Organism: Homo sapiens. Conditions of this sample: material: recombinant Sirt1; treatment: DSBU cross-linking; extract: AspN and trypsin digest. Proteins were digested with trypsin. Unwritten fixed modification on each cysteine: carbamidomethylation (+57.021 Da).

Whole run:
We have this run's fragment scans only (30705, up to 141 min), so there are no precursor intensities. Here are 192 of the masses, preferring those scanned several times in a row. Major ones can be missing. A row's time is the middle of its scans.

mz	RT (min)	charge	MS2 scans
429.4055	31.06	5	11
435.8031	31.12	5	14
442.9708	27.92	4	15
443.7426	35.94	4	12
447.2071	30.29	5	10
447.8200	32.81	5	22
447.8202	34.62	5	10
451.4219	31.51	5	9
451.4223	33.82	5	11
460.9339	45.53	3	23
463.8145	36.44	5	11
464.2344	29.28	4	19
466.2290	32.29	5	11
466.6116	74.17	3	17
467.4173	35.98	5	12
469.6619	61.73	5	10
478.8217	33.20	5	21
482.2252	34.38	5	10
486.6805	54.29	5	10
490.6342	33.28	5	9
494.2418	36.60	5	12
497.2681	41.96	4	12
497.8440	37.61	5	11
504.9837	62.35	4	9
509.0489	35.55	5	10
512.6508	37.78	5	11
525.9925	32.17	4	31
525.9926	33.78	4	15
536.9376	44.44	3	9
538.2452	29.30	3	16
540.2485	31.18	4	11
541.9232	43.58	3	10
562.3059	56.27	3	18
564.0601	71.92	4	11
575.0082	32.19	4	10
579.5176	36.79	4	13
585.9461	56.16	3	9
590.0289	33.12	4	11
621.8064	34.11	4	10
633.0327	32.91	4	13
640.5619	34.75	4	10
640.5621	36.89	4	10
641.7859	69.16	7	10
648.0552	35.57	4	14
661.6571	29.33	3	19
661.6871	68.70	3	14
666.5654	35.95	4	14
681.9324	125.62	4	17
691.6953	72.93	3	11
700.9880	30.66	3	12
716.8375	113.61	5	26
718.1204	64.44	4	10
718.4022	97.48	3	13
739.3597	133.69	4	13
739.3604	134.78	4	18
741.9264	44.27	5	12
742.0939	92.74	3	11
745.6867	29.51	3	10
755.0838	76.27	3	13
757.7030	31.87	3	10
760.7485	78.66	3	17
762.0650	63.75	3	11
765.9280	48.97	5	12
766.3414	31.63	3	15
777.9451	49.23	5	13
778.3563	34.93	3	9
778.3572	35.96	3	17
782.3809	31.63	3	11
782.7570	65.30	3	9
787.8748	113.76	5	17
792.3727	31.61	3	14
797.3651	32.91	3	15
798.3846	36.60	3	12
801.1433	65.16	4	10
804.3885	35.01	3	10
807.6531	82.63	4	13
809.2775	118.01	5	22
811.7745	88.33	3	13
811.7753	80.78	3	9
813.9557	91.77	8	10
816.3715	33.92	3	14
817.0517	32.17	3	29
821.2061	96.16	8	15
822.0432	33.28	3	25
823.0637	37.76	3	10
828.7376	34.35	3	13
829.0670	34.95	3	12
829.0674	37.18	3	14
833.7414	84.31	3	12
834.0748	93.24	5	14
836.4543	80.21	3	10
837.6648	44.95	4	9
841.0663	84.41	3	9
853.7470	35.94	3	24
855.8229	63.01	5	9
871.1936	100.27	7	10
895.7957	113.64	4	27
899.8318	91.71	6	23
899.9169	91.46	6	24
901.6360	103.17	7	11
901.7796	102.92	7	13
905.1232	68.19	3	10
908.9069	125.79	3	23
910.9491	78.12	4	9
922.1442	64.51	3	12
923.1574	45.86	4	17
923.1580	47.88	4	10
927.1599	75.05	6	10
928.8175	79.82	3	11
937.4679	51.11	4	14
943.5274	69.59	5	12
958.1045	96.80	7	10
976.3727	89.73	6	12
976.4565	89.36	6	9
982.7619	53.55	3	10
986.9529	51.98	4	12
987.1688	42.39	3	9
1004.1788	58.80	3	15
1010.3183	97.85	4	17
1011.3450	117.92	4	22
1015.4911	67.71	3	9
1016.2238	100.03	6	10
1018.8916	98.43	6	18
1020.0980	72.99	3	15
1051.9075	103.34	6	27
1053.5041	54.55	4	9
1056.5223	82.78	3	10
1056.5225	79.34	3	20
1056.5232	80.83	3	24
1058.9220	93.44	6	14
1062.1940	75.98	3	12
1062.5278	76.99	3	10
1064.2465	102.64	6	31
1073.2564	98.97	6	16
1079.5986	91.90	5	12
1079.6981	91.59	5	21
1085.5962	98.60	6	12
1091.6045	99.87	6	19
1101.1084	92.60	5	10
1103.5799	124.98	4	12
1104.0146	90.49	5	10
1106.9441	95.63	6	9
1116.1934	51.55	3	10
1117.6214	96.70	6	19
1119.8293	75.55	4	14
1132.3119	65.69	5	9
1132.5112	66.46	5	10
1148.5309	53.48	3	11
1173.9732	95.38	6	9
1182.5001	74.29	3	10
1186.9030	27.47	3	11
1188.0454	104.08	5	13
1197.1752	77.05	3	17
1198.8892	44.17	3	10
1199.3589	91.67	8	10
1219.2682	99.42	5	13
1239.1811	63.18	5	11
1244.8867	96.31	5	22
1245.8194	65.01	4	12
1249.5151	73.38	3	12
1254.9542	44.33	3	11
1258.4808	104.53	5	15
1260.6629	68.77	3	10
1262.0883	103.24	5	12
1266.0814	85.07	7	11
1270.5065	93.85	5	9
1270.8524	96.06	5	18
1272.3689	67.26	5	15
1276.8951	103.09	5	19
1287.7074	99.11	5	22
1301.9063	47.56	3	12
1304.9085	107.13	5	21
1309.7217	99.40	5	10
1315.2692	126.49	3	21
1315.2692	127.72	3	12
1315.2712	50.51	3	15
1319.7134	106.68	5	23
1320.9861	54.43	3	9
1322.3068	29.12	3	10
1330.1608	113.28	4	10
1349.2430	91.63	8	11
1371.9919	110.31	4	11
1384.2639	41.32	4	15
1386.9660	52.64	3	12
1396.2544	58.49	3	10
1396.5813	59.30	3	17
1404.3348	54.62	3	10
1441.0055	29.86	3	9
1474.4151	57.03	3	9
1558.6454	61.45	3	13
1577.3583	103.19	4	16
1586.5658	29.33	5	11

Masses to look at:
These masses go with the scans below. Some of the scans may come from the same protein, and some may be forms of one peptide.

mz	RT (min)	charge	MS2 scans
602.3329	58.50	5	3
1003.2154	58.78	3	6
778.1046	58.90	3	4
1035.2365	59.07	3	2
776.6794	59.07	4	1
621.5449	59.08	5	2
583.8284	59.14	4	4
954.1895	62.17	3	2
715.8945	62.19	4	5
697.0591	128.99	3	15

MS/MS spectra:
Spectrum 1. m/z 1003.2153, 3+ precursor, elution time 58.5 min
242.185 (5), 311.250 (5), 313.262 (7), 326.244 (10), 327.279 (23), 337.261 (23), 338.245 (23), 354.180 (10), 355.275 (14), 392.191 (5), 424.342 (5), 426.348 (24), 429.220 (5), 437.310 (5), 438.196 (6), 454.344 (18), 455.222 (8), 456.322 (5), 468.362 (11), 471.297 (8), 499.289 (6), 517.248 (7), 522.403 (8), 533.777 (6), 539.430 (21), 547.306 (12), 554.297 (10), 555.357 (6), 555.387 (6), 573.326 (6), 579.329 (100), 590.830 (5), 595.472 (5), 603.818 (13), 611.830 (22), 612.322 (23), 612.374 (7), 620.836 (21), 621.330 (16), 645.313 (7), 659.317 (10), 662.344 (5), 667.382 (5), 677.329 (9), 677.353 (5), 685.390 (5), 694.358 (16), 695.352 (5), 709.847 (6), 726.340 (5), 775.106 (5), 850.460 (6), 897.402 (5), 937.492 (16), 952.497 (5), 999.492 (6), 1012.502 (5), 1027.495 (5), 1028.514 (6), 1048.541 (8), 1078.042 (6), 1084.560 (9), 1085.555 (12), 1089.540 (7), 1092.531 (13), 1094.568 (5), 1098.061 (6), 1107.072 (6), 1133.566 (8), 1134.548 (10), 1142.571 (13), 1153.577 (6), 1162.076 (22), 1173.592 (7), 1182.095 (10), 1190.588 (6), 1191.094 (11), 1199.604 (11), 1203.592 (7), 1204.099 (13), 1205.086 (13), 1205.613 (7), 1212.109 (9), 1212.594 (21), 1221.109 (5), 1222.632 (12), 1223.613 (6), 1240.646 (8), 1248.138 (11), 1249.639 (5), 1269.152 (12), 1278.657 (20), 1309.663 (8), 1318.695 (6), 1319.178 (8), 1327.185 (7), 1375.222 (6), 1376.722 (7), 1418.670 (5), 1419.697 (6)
Matched peaks: {"y5": 579.329, "y6 +D": 694.358, "y7 +R": 850.460, "y8 +S": 937.492, "y9(2+) +R": 547.306, "y10 +F": 1240.646, "y10(2+)": 620.836, "y18(2+)": 1028.514, "y19(2+) +V": 1078.042, "y23(2+)": 1221.109, "y25(2+) +VL": 1327.185, "b2 +KI": 242.185, "b3 +I": 355.275, "b4 +V": 454.344, "y3-NH3": 392.191, "y6-NH3": 677.329, "y10-H2O": 1222.632, "y10-H2O(2+)": 611.830, "y10-NH3(2+)": 612.322, "y20-NH3(2+)": 1098.061, "y21-NH3(2+)": 1133.566, "y22-NH3(2+)": 1162.076, "y23-H2O(2+)": 1212.109, "y23-NH3(2+)": 1212.594, "y24-NH3(2+)": 1269.152, "y25-NH3(2+)": 1318.695, "y26-NH3(2+)": 1375.222, "b3-H2O": 337.261, "b3-NH3": 338.245, "b4-NH3": 437.310, "a3": 327.279, "a4": 426.348, "int(IIV)": 326.244}
Peptide matches:
1. KIIVLTGAGVSVSCGIPDFRSRDGIYAR - 0.90
From: NAD-dependent protein deacetylase sirtuin-1 (SIRT1, Q96EB6)

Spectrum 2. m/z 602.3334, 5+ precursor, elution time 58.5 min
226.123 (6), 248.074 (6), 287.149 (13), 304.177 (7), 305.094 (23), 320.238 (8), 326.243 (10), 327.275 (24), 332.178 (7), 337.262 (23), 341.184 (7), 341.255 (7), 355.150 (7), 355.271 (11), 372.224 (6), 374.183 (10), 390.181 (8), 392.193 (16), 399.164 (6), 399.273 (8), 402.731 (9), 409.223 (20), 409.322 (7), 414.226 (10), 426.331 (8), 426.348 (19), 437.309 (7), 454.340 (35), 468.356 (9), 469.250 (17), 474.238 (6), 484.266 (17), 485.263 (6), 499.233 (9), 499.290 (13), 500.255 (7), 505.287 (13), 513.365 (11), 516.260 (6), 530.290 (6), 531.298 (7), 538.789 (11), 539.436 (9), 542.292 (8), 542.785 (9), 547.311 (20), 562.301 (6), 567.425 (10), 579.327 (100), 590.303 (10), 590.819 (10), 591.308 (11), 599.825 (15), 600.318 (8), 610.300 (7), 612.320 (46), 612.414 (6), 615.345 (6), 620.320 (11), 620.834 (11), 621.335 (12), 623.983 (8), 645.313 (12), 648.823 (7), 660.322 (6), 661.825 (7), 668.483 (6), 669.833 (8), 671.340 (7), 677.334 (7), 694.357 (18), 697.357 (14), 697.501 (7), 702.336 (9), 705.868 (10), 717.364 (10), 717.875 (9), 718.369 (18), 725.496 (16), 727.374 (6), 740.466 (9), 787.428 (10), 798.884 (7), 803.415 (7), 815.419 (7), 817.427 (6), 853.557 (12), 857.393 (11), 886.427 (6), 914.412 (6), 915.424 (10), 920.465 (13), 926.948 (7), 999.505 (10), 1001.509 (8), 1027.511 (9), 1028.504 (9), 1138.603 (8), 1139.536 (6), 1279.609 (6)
Same neutral mass as scan 1, at another charge and at about the same time. Shared peaks include that scan's b3, b4, y5, y6, y10(2+) and y18(2+).
Matched peaks: {"y3 +YAR": 409.223, "y5 +GI": 579.327, "y6 +D": 694.357, "y8(2+) +SR": 469.250, "y10(2+) +FR": 620.834, "y10(3+)": 414.226, "y16(3+)": 623.983, "y18(2+) +SV": 1028.504, "b3 +KII": 355.271, "b4 +V": 454.340, "b5 +L": 567.425, "b6 +T": 668.483, "b7 +G": 725.496, "b9 +AG": 853.557, "y3-NH3": 392.193, "y4-NH3": 505.287, "y5-NH3": 562.301, "y6-NH3": 677.334, "y8-NH3": 920.465, "y9-NH3(2+)": 538.789, "y10-NH3(2+)": 612.320, "y11-NH3(2+)": 669.833, "y12-H2O(2+)": 717.875, "y12-NH3(2+)": 718.369, "y14-NH3(2+)": 803.415, "y16-NH3(2+)": 926.948, "b3-H2O": 337.262, "b4-NH3": 437.309, "a3": 327.275, "a4": 426.348, "a7": 697.501, "int(FR)": 304.177, "int(SCG)": 305.094, "int(IIV)": 326.243, "int(PDFR)": 516.260, "int(FRSR)": 547.311, "y10(2+)+i": 621.335}
Peptide matches:
1. KIIVLTGAGVSVSCGIPDFRSRDGIYAR - 0.90
From: NAD-dependent protein deacetylase sirtuin-1 (SIRT1, Q96EB6)

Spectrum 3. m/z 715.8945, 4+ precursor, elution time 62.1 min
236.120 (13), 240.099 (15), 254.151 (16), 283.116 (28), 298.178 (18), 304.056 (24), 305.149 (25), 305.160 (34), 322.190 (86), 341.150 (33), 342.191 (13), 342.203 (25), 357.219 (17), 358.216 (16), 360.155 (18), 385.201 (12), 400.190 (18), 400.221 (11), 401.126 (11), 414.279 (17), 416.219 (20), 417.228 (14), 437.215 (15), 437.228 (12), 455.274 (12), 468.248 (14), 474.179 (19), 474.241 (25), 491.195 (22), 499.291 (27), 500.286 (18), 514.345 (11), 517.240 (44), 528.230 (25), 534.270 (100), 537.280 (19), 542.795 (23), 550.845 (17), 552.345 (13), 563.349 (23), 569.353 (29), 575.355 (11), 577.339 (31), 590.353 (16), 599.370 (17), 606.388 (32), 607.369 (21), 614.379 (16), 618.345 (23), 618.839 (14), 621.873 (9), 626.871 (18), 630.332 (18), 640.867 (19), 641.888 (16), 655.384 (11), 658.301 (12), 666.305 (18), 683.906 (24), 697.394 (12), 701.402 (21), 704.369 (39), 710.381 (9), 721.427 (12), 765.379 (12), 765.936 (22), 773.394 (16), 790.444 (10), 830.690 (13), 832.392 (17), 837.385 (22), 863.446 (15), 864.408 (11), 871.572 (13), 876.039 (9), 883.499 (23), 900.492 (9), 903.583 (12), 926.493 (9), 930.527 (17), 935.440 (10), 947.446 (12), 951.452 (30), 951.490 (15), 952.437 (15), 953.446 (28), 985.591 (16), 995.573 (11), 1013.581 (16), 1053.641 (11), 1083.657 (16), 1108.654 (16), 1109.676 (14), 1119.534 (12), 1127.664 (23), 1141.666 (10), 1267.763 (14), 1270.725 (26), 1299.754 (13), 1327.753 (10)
Matched peaks: {"y2 +FR": 322.190, "y3 +D": 437.215, "y4 +P": 534.270, "y6 +GI": 704.369, "y7 +C": 864.408, "y8 +S": 951.452, "b7": 900.492, "b8 +I": 1013.581, "y2-NH3": 305.160, "y4-NH3": 517.240, "y5-NH3": 630.332, "y10-H2O": 1119.534, "b8-H2O": 995.573, "b9-H2O": 1108.654, "a8": 985.591, "int(PDF)": 360.155, "int(CKK)": 417.228}
Peptide matches:
1. LLQECKKIIVLTGAGVSVSCGIPDFR - 0.90
From: NAD-dependent protein deacetylase sirtuin-1 (SIRT1, Q96EB6)

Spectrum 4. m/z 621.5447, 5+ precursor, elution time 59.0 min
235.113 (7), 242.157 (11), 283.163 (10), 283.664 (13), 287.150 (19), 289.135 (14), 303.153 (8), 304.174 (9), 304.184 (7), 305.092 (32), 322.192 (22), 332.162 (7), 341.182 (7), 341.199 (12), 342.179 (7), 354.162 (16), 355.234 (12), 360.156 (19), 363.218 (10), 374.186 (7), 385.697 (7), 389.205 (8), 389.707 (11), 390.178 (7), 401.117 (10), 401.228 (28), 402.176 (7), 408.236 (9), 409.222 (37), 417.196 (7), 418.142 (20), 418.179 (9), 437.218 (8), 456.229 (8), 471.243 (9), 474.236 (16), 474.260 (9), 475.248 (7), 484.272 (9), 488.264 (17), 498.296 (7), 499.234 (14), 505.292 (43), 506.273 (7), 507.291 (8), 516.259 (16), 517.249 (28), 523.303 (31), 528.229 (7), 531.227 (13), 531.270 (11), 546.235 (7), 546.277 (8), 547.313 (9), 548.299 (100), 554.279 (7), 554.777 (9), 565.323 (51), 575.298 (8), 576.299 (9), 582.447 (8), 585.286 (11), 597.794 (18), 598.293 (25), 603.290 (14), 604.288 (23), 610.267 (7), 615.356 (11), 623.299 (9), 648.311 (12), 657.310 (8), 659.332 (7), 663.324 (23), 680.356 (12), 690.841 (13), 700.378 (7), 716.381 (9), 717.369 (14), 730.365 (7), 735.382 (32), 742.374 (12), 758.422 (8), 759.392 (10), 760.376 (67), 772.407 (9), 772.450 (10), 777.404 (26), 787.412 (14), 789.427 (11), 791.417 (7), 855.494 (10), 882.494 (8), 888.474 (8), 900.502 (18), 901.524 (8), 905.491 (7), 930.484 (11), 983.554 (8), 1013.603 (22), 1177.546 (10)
Relative to scan 3, the neutral mass is about 243.14 Da heavier. Recurring here: that scan's b7. Shifted by that mass: that scan's y2 to 565.323 (y4 here), y3 to 680.356 (y5 here), y4 to 777.404 (y6 here).
Matched peaks: {"y4": 565.323, "y4(2+)": 283.163, "y5 +D": 680.356, "y6 +P": 777.404, "y6(2+)": 389.205, "y8(2+) +GI": 474.260, "y9(2+) +C": 554.279, "y10(2+) +S": 597.794, "y12(2+) +SV": 690.841, "b3 +LLQ": 355.234, "b4 +E": 484.272, "b6 +CK": 772.407, "b7 +K": 900.502, "b8(2+) +I": 507.291, "b14(3+)": 523.303, "y3-NH3": 401.228, "y4-H2O": 547.313, "y4-NH3": 548.299, "y5-NH3": 663.324, "y5-NH3(2+)": 332.162, "y6-H2O": 759.392, "y6-NH3": 760.376, "y8-NH3": 930.484, "y10-NH3": 1177.546, "b7-H2O": 882.494, "b8-H2O(2+)": 498.296, "int(SCG)": 305.092, "int(PDF)": 360.156, "int(QEC)": 418.142, "int(ECK)": 418.179, "int(PDFR)": 516.259, "int(LQEC)": 531.227, "int(QECK)": 546.235, "int(ECKK)": 546.277, "int(PDFRS)": 603.290, "y9(2+)+i": 554.777, "y10(2+)+i": 598.293}
Peptide matches:
1. LLQECKKIIVLTGAGVSVSCGIPDFRSR - 0.90
From: NAD-dependent protein deacetylase sirtuin-1 (SIRT1, Q96EB6)

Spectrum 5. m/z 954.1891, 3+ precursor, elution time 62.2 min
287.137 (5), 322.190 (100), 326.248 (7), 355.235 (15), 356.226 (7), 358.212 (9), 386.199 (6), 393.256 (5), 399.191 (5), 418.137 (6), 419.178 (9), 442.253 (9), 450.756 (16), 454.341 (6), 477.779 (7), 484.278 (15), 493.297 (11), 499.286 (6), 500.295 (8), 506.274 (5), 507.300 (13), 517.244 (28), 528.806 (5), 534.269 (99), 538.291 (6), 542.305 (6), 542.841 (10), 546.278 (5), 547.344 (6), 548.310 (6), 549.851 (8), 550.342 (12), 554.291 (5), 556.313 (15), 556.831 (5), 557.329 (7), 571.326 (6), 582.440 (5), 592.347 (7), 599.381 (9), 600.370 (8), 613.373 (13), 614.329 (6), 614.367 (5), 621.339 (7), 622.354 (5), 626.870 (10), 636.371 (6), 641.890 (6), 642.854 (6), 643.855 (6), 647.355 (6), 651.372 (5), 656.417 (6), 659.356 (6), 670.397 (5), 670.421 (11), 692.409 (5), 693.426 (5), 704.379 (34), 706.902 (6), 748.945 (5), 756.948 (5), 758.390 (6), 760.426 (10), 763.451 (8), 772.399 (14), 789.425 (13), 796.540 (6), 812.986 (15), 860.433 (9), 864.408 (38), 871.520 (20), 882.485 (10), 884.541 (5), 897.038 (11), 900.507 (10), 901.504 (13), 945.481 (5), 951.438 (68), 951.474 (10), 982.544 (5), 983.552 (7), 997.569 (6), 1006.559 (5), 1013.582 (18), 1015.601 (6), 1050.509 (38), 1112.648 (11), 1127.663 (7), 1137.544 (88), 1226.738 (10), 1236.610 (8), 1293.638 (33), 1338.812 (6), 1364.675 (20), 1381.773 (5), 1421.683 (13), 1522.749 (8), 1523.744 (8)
Same neutral mass as scan 3, in a different charge state and at about the same time. Recurring here: scan 3's b7, b8, y2, y4, y6, y7 and y8.
Matched peaks: {"y2 +FR": 322.190, "y4 +PD": 534.269, "y5 +I": 647.355, "y6 +G": 704.379, "y7 +C": 864.408, "y8 +S": 951.438, "y9 +V": 1050.509, "y10 +S": 1137.544, "y11 +V": 1236.610, "y12 +G": 1293.638, "y13 +A": 1364.675, "y14 +G": 1421.683, "y15 +T": 1522.749, "b3 +LLQ": 355.235, "b4 +E": 484.278, "b6 +CK": 772.399, "b7 +K": 900.507, "b7(2+)": 450.756, "b8 +I": 1013.582, "b8(2+)": 507.300, "b10(2+) +IV": 613.373, "b11 +L": 1338.812, "b13(2+) +TG": 748.945, "b15(2+) +AG": 812.986, "y4-NH3": 517.244, "b7-H2O": 882.485, "b17-H2O(2+)": 897.038, "int(TGAG)": 287.137, "int(IIV)": 326.248, "int(KIIV)": 454.341, "y15+i": 1523.744}
Peptide matches:
1. LLQECKKIIVLTGAGVSVSCGIPDFR - 0.98
From: NAD-dependent protein deacetylase sirtuin-1 (SIRT1, Q96EB6)

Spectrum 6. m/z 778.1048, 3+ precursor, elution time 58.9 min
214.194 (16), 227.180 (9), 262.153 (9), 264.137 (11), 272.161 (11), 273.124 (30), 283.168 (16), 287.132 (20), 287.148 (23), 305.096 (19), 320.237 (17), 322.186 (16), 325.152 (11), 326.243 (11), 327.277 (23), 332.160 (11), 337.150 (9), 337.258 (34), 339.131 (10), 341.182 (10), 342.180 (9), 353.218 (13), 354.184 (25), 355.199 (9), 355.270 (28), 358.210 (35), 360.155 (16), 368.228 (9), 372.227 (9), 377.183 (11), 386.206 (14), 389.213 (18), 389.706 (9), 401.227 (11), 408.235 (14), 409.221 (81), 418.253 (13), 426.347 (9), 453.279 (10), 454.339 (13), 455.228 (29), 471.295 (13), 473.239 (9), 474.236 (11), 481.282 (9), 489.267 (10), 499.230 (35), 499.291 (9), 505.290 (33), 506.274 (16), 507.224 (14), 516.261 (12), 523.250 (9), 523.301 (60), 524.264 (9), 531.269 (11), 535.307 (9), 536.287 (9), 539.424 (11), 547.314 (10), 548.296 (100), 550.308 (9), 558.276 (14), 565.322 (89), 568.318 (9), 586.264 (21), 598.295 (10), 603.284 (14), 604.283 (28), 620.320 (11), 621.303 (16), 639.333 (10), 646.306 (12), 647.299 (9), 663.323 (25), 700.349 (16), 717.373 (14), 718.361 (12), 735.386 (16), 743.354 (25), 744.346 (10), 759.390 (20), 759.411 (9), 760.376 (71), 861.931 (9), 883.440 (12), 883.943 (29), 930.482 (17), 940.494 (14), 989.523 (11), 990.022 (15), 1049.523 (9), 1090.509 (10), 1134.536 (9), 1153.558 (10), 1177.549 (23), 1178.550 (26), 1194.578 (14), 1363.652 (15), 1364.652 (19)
Against scan 1, the neutral mass is about 675.33 Da lighter. Recurring here: that scan's b3 and b4. Moved by the same mass, divided by the ion's charge: scan 1's y8 to 262.153 (y2 here), y10 to 565.322 (y4 here), y10(2+) to 283.168 (y4(2+) here), y23(2+) to 883.440 (y17(2+) here), y25(2+) to 989.523 (y19(2+) here).
Matched peaks: {"y2 +SR": 262.153, "y3 +R": 418.253, "y4 +F": 565.322, "y4(2+)": 283.168, "y10": 1194.578, "y17(2+)": 883.440, "y19(2+) +VL": 989.523, "b3 +KII": 355.270, "b4 +V": 454.339, "y3-NH3": 401.227, "y4-H2O": 547.314, "y4-NH3": 548.296, "y5-NH3": 663.323, "y5-NH3(2+)": 332.160, "y6-H2O": 759.390, "y6-NH3": 760.376, "y8-NH3": 930.482, "y9-NH3": 1090.509, "y10-NH3": 1177.549, "y12-NH3": 1363.652, "b3-H2O": 337.258, "a2": 214.194, "a3": 327.277, "a4": 426.347, "int(LTG)": 272.161, "int(IIV)": 326.243, "int(PDF)": 360.155, "int(IPDF)": 473.239, "int(PDFR)": 516.261, "y19(2+)+i": 990.022, "y10-NH3+i": 1178.550, "y12-NH3+i": 1364.652}
Peptide matches:
1. KIIVLTGAGVSVSCGIPDFRSR - 0.90
From: NAD-dependent protein deacetylase sirtuin-1 (SIRT1, Q96EB6)

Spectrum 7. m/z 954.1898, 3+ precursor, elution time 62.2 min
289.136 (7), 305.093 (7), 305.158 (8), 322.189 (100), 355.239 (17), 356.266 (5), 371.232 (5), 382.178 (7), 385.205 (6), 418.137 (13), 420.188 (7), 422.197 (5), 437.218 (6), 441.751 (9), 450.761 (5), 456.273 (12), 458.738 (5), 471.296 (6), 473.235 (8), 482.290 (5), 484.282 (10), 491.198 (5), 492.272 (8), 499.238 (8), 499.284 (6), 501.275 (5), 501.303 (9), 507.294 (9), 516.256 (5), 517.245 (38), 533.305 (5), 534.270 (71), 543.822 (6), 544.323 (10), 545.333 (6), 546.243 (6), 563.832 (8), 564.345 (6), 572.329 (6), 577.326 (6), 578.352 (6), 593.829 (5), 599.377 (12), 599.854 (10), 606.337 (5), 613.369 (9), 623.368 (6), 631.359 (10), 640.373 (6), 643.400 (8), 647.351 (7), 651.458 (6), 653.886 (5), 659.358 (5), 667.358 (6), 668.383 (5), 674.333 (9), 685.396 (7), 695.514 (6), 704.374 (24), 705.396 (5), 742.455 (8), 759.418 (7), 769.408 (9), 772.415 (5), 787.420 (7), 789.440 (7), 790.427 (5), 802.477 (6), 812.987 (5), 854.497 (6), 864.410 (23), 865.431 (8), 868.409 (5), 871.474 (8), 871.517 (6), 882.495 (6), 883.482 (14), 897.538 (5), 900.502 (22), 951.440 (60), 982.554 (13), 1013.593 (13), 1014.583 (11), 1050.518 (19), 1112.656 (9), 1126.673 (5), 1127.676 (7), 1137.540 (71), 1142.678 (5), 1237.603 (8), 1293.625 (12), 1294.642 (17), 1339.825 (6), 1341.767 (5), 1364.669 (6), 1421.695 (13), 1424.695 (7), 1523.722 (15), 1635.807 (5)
Same neutral mass as scan 3, in a different charge state and at about the same time. Shared peaks include that scan's b7, b8, y2, y3, y4, y6, y7 and y8.
Matched peaks: {"y2 +FR": 322.189, "y3 +D": 437.218, "y4 +P": 534.270, "y5 +I": 647.351, "y6 +G": 704.374, "y7 +C": 864.410, "y8 +S": 951.440, "y9 +V": 1050.518, "y10 +S": 1137.540, "y12 +GV": 1293.625, "y13 +A": 1364.669, "y14 +G": 1421.695, "y16 +LT": 1635.807, "b3 +LLQ": 355.239, "b4 +E": 484.282, "b6 +CK": 772.415, "b7 +K": 900.502, "b7(2+)": 450.761, "b8 +I": 1013.593, "b8(2+)": 507.294, "b9 +I": 1126.673, "b9(2+)": 563.832, "b10(2+) +V": 613.369, "b15(2+)": 812.987, "y2-NH3": 305.158, "y3-NH3": 420.188, "y4-H2O": 516.256, "y4-NH3": 517.245, "y13-NH3(2+)": 674.333, "b7-H2O": 882.495, "b7-NH3": 883.482, "b7-H2O(2+)": 441.751, "int(CK)": 289.136, "int(SCG)": 305.093, "int(VLTG)": 371.232, "b9+i": 1127.676}
Peptide matches:
1. LLQECKKIIVLTGAGVSVSCGIPDFR - 0.99
From: NAD-dependent protein deacetylase sirtuin-1 (SIRT1, Q96EB6)

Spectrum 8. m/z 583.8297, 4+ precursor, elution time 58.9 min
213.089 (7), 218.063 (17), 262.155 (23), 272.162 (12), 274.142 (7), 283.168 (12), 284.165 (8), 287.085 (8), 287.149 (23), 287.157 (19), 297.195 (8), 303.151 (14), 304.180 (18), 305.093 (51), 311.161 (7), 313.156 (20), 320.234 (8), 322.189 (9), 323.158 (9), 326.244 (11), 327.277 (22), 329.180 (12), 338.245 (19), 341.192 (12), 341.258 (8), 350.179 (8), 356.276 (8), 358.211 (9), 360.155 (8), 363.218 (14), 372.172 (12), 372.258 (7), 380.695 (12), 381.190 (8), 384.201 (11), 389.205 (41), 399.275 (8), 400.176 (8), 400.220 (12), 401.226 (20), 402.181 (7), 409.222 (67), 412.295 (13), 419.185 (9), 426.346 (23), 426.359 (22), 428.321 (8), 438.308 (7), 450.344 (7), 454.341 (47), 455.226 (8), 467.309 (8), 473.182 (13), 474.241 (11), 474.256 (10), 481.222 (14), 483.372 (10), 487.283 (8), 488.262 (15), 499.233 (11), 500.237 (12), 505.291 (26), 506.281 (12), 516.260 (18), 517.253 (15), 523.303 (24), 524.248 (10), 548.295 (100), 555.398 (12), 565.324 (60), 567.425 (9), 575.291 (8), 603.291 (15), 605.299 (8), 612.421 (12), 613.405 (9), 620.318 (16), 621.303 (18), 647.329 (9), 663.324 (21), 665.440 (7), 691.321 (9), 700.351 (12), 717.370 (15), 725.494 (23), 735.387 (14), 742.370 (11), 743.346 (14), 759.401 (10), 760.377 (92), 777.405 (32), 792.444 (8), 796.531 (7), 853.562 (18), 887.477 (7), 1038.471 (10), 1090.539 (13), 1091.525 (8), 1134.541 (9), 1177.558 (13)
The same neutral mass as scan 6, in a different charge state and at about the same time. The peaks in common include that scan's b4, y2, y4 and y4(2+).
Matched peaks: {"y2 +SR": 262.155, "y4 +FR": 565.324, "y4(2+)": 283.168, "y6 +PD": 777.405, "y6(2+)": 389.205, "y8(2+) +GI": 474.256, "y11(2+) +VSC": 647.329, "b4": 454.341, "b5 +L": 567.425, "b7 +TG": 725.494, "b8 +A": 796.531, "b9 +G": 853.562, "y3-NH3": 401.226, "y4-NH3": 548.295, "y5-NH3": 663.324, "y6-H2O": 759.401, "y6-NH3": 760.377, "y6-NH3(2+)": 380.695, "y10-NH3": 1177.558, "b3-NH3": 338.245, "a3": 327.277, "a4": 426.346, "int(LTG)": 272.162, "int(SVS)": 274.142, "int(SCG)": 305.093, "int(IIV)": 326.244, "int(PDF)": 360.155, "int(PDFR)": 516.260, "int(PDFRS)": 603.291}
Peptide matches:
1. KIIVLTGAGVSVSCGIPDFRSR - 0.99
From: NAD-dependent protein deacetylase sirtuin-1 (SIRT1, Q96EB6)

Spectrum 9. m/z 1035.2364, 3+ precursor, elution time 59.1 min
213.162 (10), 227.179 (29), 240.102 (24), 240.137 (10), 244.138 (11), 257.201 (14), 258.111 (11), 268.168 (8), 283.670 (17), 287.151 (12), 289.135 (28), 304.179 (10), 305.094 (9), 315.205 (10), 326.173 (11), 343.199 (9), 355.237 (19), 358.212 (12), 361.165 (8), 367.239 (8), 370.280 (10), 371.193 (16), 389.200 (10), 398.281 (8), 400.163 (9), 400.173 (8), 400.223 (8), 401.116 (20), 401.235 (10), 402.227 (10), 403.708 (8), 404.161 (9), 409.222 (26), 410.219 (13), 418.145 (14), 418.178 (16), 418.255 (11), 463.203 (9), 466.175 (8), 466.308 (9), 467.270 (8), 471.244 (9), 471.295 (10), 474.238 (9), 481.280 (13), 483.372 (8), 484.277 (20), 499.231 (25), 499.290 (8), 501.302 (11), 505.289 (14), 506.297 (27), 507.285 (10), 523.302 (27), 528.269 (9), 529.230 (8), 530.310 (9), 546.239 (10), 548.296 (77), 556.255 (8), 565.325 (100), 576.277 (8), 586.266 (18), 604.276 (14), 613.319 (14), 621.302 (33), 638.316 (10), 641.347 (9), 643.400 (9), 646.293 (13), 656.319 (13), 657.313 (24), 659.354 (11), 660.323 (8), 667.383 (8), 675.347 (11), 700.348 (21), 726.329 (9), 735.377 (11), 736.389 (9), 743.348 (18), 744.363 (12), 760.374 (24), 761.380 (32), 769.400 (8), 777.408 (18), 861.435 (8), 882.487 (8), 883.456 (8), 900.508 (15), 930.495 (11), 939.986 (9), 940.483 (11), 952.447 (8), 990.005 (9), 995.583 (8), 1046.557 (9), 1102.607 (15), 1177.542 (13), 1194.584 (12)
Same neutral mass as scan 4, at another charge and at about the same time. Shared peaks include that scan's b3, b4, b7, y4, y6 and y6(2+).
Matched peaks: {"y3 +RSR": 418.255, "y4 +F": 565.325, "y6 +PD": 777.408, "y6(2+)": 389.200, "y10": 1194.584, "y17(2+)": 883.456, "y18(2+) +L": 939.986, "y21(2+) +IIV": 1102.607, "b2 +LL": 227.179, "b3 +Q": 355.237, "b4 +E": 484.277, "b7 +CKK": 900.508, "y2-H2O": 244.138, "y3-NH3": 401.235, "y4-NH3": 548.296, "y6-NH3": 760.374, "y8-NH3": 930.495, "y10-NH3": 1177.542, "y11-H2O(2+)": 638.316, "b7-H2O": 882.487, "b8-H2O": 995.583, "int(GIP)": 268.168, "int(SCG)": 305.094, "int(IPD)": 326.173, "int(LTGA)": 343.199, "int(LQE)": 371.193, "int(VSCG)": 404.161, "int(QEC)": 418.145, "int(ECK)": 418.178, "int(KKII)": 483.372, "int(QECK)": 546.239, "y18(2+)+i": 940.483}
Peptide matches:
1. LLQECKKIIVLTGAGVSVSCGIPDFRSR - 0.90
From: NAD-dependent protein deacetylase sirtuin-1 (SIRT1, Q96EB6)

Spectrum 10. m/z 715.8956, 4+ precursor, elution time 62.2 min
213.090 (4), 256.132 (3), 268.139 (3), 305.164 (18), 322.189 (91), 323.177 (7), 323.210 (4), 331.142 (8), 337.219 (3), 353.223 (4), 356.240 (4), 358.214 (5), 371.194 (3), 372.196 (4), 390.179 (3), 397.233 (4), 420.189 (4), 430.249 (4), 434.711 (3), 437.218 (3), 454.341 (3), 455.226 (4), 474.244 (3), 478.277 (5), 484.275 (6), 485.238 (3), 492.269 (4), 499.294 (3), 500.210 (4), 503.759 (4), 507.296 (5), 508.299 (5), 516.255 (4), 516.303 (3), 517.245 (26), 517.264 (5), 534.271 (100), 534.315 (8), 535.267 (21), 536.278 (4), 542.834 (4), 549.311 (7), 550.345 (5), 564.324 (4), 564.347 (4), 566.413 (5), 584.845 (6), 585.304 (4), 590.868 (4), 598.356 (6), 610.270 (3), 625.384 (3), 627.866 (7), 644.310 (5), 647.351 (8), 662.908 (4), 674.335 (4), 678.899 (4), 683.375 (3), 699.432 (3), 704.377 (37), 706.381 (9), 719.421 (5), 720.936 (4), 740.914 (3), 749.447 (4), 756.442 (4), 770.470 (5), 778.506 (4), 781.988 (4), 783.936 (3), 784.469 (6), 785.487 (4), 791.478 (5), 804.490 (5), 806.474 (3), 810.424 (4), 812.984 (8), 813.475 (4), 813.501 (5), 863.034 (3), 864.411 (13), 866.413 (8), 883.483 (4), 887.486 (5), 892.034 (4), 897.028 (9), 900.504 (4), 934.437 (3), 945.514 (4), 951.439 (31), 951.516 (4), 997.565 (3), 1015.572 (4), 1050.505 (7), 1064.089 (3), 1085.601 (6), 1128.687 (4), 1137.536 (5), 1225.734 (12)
Same precursor as scan 3 and at about the same time. The peaks in common include that scan's b7, y2, y3, y4, y6, y7 and y8.
Matched peaks: {"y2 +FR": 322.189, "y3 +D": 437.218, "y4 +P": 534.271, "y5 +I": 647.351, "y6 +G": 704.377, "y7 +C": 864.411, "y8 +S": 951.439, "y9 +V": 1050.505, "y10 +S": 1137.536, "b4": 484.275, "b5 +C": 644.310, "b7 +KK": 900.504, "b8(2+) +I": 507.296, "b10 +IV": 1225.734, "b14(2+)": 784.469, "b15(2+) +G": 812.984, "y2-NH3": 305.164, "y3-NH3": 420.189, "y4-H2O": 516.255, "y4-NH3": 517.245, "y13-NH3(2+)": 674.335, "b3-H2O": 337.219, "b7-NH3": 883.483, "b17-H2O(2+)": 897.028, "int(PD)": 213.090, "int(CGI)": 331.142, "int(LQE)": 371.194, "int(KIIV)": 454.341}
Peptide matches:
1. LLQECKKIIVLTGAGVSVSCGIPDFR - 0.99
From: NAD-dependent protein deacetylase sirtuin-1 (SIRT1, Q96EB6)

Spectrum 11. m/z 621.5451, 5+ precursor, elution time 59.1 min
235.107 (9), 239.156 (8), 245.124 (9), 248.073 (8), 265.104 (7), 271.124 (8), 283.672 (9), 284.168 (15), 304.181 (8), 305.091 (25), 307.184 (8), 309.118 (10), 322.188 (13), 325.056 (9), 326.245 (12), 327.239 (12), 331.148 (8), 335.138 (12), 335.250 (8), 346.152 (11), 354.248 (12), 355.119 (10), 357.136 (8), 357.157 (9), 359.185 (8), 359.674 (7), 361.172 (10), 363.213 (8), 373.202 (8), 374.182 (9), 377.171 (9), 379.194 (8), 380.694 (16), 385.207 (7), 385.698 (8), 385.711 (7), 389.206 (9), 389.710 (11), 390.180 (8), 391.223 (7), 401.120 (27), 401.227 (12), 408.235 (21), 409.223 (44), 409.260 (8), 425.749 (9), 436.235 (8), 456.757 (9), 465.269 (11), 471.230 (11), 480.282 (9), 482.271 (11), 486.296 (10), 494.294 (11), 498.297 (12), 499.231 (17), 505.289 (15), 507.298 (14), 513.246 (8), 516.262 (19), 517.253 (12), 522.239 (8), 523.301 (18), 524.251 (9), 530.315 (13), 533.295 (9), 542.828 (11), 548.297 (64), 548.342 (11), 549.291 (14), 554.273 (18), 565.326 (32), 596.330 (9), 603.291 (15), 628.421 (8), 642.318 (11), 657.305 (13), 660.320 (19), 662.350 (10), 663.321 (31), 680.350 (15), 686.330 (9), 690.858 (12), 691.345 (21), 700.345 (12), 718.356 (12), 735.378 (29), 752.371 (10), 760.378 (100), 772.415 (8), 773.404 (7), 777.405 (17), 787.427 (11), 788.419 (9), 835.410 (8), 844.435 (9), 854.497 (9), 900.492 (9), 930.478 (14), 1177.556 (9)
Same neutral mass as scan 9, in a different charge state and at about the same time. Recurring here: that scan's b7, y4, y6 and y6(2+).
Matched peaks: {"y4": 565.326, "y5 +D": 680.350, "y6 +P": 777.405, "y6(2+)": 389.206, "y9(2+) +CGI": 554.273, "b6": 772.415, "b7 +K": 900.492, "b8(2+) +I": 507.298, "y2-NH3": 245.124, "y3-NH3": 401.227, "y4-NH3": 548.297, "y5-H2O": 662.350, "y5-NH3": 663.321, "y6-NH3": 760.378, "y6-NH3(2+)": 380.694, "y8-NH3": 930.478, "y10-NH3": 1177.556, "b8-H2O(2+)": 498.297, "a3": 327.239, "int(SCG)": 305.091, "int(IIV)": 326.245, "int(CGI)": 331.148, "int(PDFR)": 516.262, "int(CKKI)": 530.315, "int(PDFRS)": 603.291}
Peptide matches:
1. LLQECKKIIVLTGAGVSVSCGIPDFRSR - 0.90
From: NAD-dependent protein deacetylase sirtuin-1 (SIRT1, Q96EB6)

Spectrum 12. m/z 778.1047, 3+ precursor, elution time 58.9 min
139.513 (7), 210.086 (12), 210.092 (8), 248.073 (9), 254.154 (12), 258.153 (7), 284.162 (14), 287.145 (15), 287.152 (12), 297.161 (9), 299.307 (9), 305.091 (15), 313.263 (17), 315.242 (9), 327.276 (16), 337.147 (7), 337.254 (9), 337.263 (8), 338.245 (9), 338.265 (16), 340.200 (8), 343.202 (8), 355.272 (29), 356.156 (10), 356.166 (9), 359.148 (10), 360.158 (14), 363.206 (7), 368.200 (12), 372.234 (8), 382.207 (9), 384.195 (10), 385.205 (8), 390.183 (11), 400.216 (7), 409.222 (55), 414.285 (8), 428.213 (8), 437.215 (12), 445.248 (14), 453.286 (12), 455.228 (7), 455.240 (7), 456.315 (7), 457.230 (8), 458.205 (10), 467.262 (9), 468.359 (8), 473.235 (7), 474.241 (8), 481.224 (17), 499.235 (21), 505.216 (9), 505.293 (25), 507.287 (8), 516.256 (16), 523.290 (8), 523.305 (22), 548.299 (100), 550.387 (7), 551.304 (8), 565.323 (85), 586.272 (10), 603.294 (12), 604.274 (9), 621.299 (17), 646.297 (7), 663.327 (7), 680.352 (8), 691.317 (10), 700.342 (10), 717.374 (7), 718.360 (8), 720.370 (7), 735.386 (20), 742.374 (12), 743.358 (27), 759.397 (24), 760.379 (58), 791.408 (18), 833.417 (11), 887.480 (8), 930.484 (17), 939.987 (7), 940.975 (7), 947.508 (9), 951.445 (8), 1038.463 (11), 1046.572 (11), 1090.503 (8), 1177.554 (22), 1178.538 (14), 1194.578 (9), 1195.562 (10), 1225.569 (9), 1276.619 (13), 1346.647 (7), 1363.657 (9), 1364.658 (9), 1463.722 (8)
Same precursor as scan 6 and at about the same time. Recurring here: scan 6's b3, y4 and y10.
Matched peaks: {"y4": 565.323, "y5 +D": 680.352, "y8 +GIP": 947.508, "y10 +SC": 1194.578, "y18(2+)": 939.987, "b3 +KII": 355.272, "y4-NH3": 548.299, "y5-NH3": 663.327, "y6-H2O": 759.397, "y6-NH3": 760.379, "y8-NH3": 930.484, "y9-NH3": 1090.503, "y10-NH3": 1177.554, "y11-NH3": 1276.619, "y12-NH3": 1363.657, "b3-H2O": 337.263, "b3-NH3": 338.245, "a3": 327.276, "int(SCG)": 305.091, "int(LTGA)": 343.202, "int(PDF)": 360.158, "int(PDFR)": 516.256, "int(PDFRS)": 603.294, "y12-NH3+i": 1364.658}
Peptide matches:
1. KIIVLTGAGVSVSCGIPDFRSR - 0.90
From: NAD-dependent protein deacetylase sirtuin-1 (SIRT1, Q96EB6)

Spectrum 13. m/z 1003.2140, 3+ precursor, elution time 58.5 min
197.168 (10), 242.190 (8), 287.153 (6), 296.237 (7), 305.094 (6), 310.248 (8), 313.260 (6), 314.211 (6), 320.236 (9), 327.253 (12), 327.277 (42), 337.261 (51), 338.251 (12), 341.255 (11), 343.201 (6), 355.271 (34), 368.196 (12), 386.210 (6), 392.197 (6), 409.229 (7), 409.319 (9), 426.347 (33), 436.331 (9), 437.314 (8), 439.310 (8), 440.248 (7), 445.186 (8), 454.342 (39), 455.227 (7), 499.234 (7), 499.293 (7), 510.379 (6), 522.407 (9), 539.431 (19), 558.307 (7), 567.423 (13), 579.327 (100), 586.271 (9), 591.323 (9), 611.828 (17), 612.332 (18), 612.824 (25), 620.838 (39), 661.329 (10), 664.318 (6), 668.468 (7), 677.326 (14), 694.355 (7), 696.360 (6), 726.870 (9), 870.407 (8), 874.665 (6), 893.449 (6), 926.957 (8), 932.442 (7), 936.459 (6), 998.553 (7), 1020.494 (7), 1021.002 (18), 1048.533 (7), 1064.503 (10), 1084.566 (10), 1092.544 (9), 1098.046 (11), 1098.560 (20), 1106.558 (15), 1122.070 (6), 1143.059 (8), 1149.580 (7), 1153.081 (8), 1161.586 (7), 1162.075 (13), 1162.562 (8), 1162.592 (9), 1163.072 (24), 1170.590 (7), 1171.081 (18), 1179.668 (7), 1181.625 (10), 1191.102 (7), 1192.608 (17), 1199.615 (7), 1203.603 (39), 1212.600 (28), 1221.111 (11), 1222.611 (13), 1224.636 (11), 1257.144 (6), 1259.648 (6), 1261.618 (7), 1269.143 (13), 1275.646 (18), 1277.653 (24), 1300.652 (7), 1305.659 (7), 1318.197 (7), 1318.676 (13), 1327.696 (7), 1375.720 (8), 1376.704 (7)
The same precursor as scan 1 and at about the same time. The peaks in common include that scan's b2, b3, b4, y5, y6, y10(2+) and y23(2+).
Matched peaks: {"y3 +YAR": 409.229, "y5 +GI": 579.327, "y6 +D": 694.355, "y10(2+)": 620.838, "y12(2+) +PD": 726.870, "y20(2+)": 1106.558, "y22(2+) +GA": 1170.590, "y23(2+) +T": 1221.111, "y24(2+) +L": 1277.653, "b2 +KI": 242.190, "b3 +I": 355.271, "b4 +V": 454.342, "b5 +L": 567.423, "b6 +T": 668.468, "y3-NH3": 392.197, "y6-NH3": 677.326, "y10-H2O(2+)": 611.828, "y10-NH3(2+)": 612.332, "y16-NH3(2+)": 926.957, "y20-NH3(2+)": 1098.046, "y22-H2O(2+)": 1161.586, "y22-NH3(2+)": 1162.075, "y23-NH3(2+)": 1212.600, "y24-NH3(2+)": 1269.143, "y25-H2O(2+)": 1318.197, "y25-NH3(2+)": 1318.676, "b3-H2O": 337.261, "b3-NH3": 338.251, "b4-H2O": 436.331, "b4-NH3": 437.314, "a3": 327.277, "a4": 426.347, "a5": 539.431, "int(SCG)": 305.094, "int(VLT)": 314.211, "int(LTGA)": 343.201}
Peptide matches:
1. KIIVLTGAGVSVSCGIPDFRSRDGIYAR - 0.90
From: NAD-dependent protein deacetylase sirtuin-1 (SIRT1, Q96EB6)

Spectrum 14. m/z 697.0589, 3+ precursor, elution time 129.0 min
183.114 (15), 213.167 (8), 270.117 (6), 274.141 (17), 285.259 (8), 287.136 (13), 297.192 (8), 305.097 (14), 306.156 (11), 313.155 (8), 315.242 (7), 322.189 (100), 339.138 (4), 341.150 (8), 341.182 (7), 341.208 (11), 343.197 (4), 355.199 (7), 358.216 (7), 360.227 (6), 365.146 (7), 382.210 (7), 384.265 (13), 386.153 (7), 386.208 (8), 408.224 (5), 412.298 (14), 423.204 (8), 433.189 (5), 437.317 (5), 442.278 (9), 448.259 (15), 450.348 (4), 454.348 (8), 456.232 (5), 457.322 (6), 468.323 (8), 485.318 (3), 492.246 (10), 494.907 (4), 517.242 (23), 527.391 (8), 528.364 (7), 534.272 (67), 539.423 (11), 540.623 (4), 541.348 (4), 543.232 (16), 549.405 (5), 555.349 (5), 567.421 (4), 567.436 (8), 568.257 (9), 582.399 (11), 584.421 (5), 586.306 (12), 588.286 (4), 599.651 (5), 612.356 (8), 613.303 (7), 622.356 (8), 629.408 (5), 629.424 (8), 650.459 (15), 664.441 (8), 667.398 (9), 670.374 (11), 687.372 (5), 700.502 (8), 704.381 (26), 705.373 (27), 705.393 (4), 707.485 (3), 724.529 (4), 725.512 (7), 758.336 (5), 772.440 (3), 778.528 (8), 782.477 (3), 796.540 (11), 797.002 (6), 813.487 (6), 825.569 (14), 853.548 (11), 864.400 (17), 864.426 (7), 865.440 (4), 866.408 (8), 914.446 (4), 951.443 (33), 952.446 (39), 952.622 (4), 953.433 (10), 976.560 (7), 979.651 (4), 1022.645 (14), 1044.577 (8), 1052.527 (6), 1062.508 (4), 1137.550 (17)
Relative to scan 8, the neutral mass is about 243.13 Da lighter. Recurring here: scan 8's b4, b5, b8 and b9. Shifted by that mass: that scan's y4 to 322.189 (y2 here), y6 to 534.272 (y4 here).
Matched peaks: {"y2 +FR": 322.189, "y4 +PD": 534.272, "y6 +GI": 704.381, "y7 +C": 864.400, "y8 +S": 951.443, "y10 +SV": 1137.550, "b4": 454.348, "b5 +L": 567.421, "b8 +TGA": 796.540, "b9 +G": 853.548, "b10 +V": 952.622, "y4-NH3": 517.242, "b4-NH3": 437.317, "b5-H2O": 549.405, "b6-H2O": 650.459, "b7-H2O": 707.485, "b8-H2O": 778.528, "b11-NH3": 1022.645, "int(SVS)": 274.141, "int(TGAG)": 287.136, "int(LTGA)": 343.197, "y8+i": 952.446}
Peptide matches:
1. KIIVLTGAGVSVSCGIPDFR - 0.90
From: NAD-dependent protein deacetylase sirtuin-1 (SIRT1, Q96EB6)

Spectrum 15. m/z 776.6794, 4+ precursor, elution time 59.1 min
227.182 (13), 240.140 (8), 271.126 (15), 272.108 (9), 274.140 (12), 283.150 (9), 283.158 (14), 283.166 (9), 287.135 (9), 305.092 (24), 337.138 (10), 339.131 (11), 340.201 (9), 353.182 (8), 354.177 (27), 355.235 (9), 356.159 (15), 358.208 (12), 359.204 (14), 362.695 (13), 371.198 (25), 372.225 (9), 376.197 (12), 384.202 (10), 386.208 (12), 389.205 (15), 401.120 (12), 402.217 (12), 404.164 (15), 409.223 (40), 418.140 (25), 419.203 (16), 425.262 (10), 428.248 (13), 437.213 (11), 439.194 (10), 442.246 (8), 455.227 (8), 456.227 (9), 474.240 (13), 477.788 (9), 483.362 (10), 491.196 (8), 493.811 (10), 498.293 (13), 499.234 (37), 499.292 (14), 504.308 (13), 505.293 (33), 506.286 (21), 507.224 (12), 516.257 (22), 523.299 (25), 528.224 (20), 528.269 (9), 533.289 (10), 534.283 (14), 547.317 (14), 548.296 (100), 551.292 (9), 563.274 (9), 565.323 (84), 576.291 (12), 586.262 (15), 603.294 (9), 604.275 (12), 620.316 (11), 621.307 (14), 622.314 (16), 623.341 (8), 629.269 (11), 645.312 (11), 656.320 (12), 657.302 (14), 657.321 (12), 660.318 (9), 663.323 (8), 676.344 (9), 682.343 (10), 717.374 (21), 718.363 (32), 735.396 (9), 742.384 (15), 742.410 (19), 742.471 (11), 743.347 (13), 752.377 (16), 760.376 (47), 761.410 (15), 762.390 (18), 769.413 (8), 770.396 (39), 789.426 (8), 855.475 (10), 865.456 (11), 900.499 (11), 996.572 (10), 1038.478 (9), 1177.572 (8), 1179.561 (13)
Same neutral mass as scan 11, in a different charge state and at about the same time. The peaks in common include scan 11's b7, y4 and y6(2+).
Matched peaks: {"y4": 565.323, "y4(2+)": 283.166, "y6(2+) +PD": 389.205, "y21(3+)": 735.396, "b3 +LLQ": 355.235, "b7": 900.499, "y4-H2O": 547.317, "y4-NH3": 548.296, "y5-NH3": 663.323, "y6-NH3": 760.376, "b8-H2O(2+)": 498.293, "int(SVS)": 274.140, "int(TGAG)": 287.135, "int(SCG)": 305.092, "int(VSCG)": 404.164, "int(QEC)": 418.140, "int(DFR)": 419.203, "int(PDFR)": 516.257, "int(PDFRS)": 603.294}
Peptide matches:
1. LLQECKKIIVLTGAGVSVSCGIPDFRSR - 0.60
From: NAD-dependent protein deacetylase sirtuin-1 (SIRT1, Q96EB6), if the peptide is right

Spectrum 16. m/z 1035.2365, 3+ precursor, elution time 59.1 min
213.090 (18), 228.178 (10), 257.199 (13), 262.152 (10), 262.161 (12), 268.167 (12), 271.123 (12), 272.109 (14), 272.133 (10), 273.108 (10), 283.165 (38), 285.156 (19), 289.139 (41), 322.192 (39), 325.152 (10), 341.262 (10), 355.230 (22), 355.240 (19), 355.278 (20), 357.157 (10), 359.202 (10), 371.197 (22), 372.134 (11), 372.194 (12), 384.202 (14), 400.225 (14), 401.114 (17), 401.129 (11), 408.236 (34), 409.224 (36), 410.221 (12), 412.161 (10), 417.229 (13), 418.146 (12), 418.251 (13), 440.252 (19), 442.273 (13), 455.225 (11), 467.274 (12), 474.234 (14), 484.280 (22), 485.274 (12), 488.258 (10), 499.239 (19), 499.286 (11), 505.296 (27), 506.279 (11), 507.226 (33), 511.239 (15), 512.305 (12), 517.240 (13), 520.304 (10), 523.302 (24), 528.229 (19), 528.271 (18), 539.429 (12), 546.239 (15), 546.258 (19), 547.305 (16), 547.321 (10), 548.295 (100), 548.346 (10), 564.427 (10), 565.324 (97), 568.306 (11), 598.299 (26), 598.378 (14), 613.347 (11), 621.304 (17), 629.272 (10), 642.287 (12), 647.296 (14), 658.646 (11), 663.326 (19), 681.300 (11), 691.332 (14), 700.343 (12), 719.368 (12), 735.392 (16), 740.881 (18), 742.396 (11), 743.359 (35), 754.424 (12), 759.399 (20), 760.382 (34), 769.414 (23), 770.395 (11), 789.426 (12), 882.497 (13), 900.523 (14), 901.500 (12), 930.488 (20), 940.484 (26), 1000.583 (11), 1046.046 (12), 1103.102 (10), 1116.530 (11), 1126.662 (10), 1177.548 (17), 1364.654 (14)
The same precursor as scan 9 and at about the same time. Recurring here: scan 9's b3, b4, y3 and y4.
Matched peaks: {"y2 +SR": 262.152, "y3 +R": 418.251, "y4 +F": 565.324, "y4(2+)": 283.165, "y20(2+)": 1046.046, "b3 +LLQ": 355.230, "b4 +E": 484.280, "b9": 1126.662, "y4-H2O": 547.305, "y4-NH3": 548.295, "y5-NH3": 663.326, "y6-H2O": 759.399, "y6-NH3": 760.382, "y8-NH3": 930.488, "y10-NH3": 1177.548, "b7-H2O": 882.497, "int(GIP)": 268.167, "int(GAGV)": 285.156, "int(CKK)": 417.229}
Peptide matches:
1. LLQECKKIIVLTGAGVSVSCGIPDFRSR - 0.90
From: NAD-dependent protein deacetylase sirtuin-1 (SIRT1, Q96EB6)

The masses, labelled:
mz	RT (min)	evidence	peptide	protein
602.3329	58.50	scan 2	KIIVLTGAGVSVSCGIPDFRSRDGIYAR	SIRT1
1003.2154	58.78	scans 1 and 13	KIIVLTGAGVSVSCGIPDFRSRDGIYAR	SIRT1
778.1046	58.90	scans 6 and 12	KIIVLTGAGVSVSCGIPDFRSR	SIRT1
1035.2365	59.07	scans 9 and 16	LLQECKKIIVLTGAGVSVSCGIPDFRSR	SIRT1
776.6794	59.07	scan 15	LLQECKKIIVLTGAGVSVSCGIPDFRSR (uncertain)	SIRT1, if the peptide is right
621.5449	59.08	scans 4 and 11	LLQECKKIIVLTGAGVSVSCGIPDFRSR	SIRT1
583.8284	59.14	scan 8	KIIVLTGAGVSVSCGIPDFRSR	SIRT1
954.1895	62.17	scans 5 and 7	LLQECKKIIVLTGAGVSVSCGIPDFR	SIRT1
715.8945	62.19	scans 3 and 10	LLQECKKIIVLTGAGVSVSCGIPDFR	SIRT1
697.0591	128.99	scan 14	KIIVLTGAGVSVSCGIPDFR	SIRT1

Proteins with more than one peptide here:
- Scans 1, 2, 3, 4, 5, 6, 7, 8, 9, 10, 11, 12, 13, 14 and 16: 5 peptides of NAD-dependent protein deacetylase sirtuin-1 (SIRT1, Q96EB6). These scans cover residues 249-282 of its 747 residues. Scan 15 may belong here too.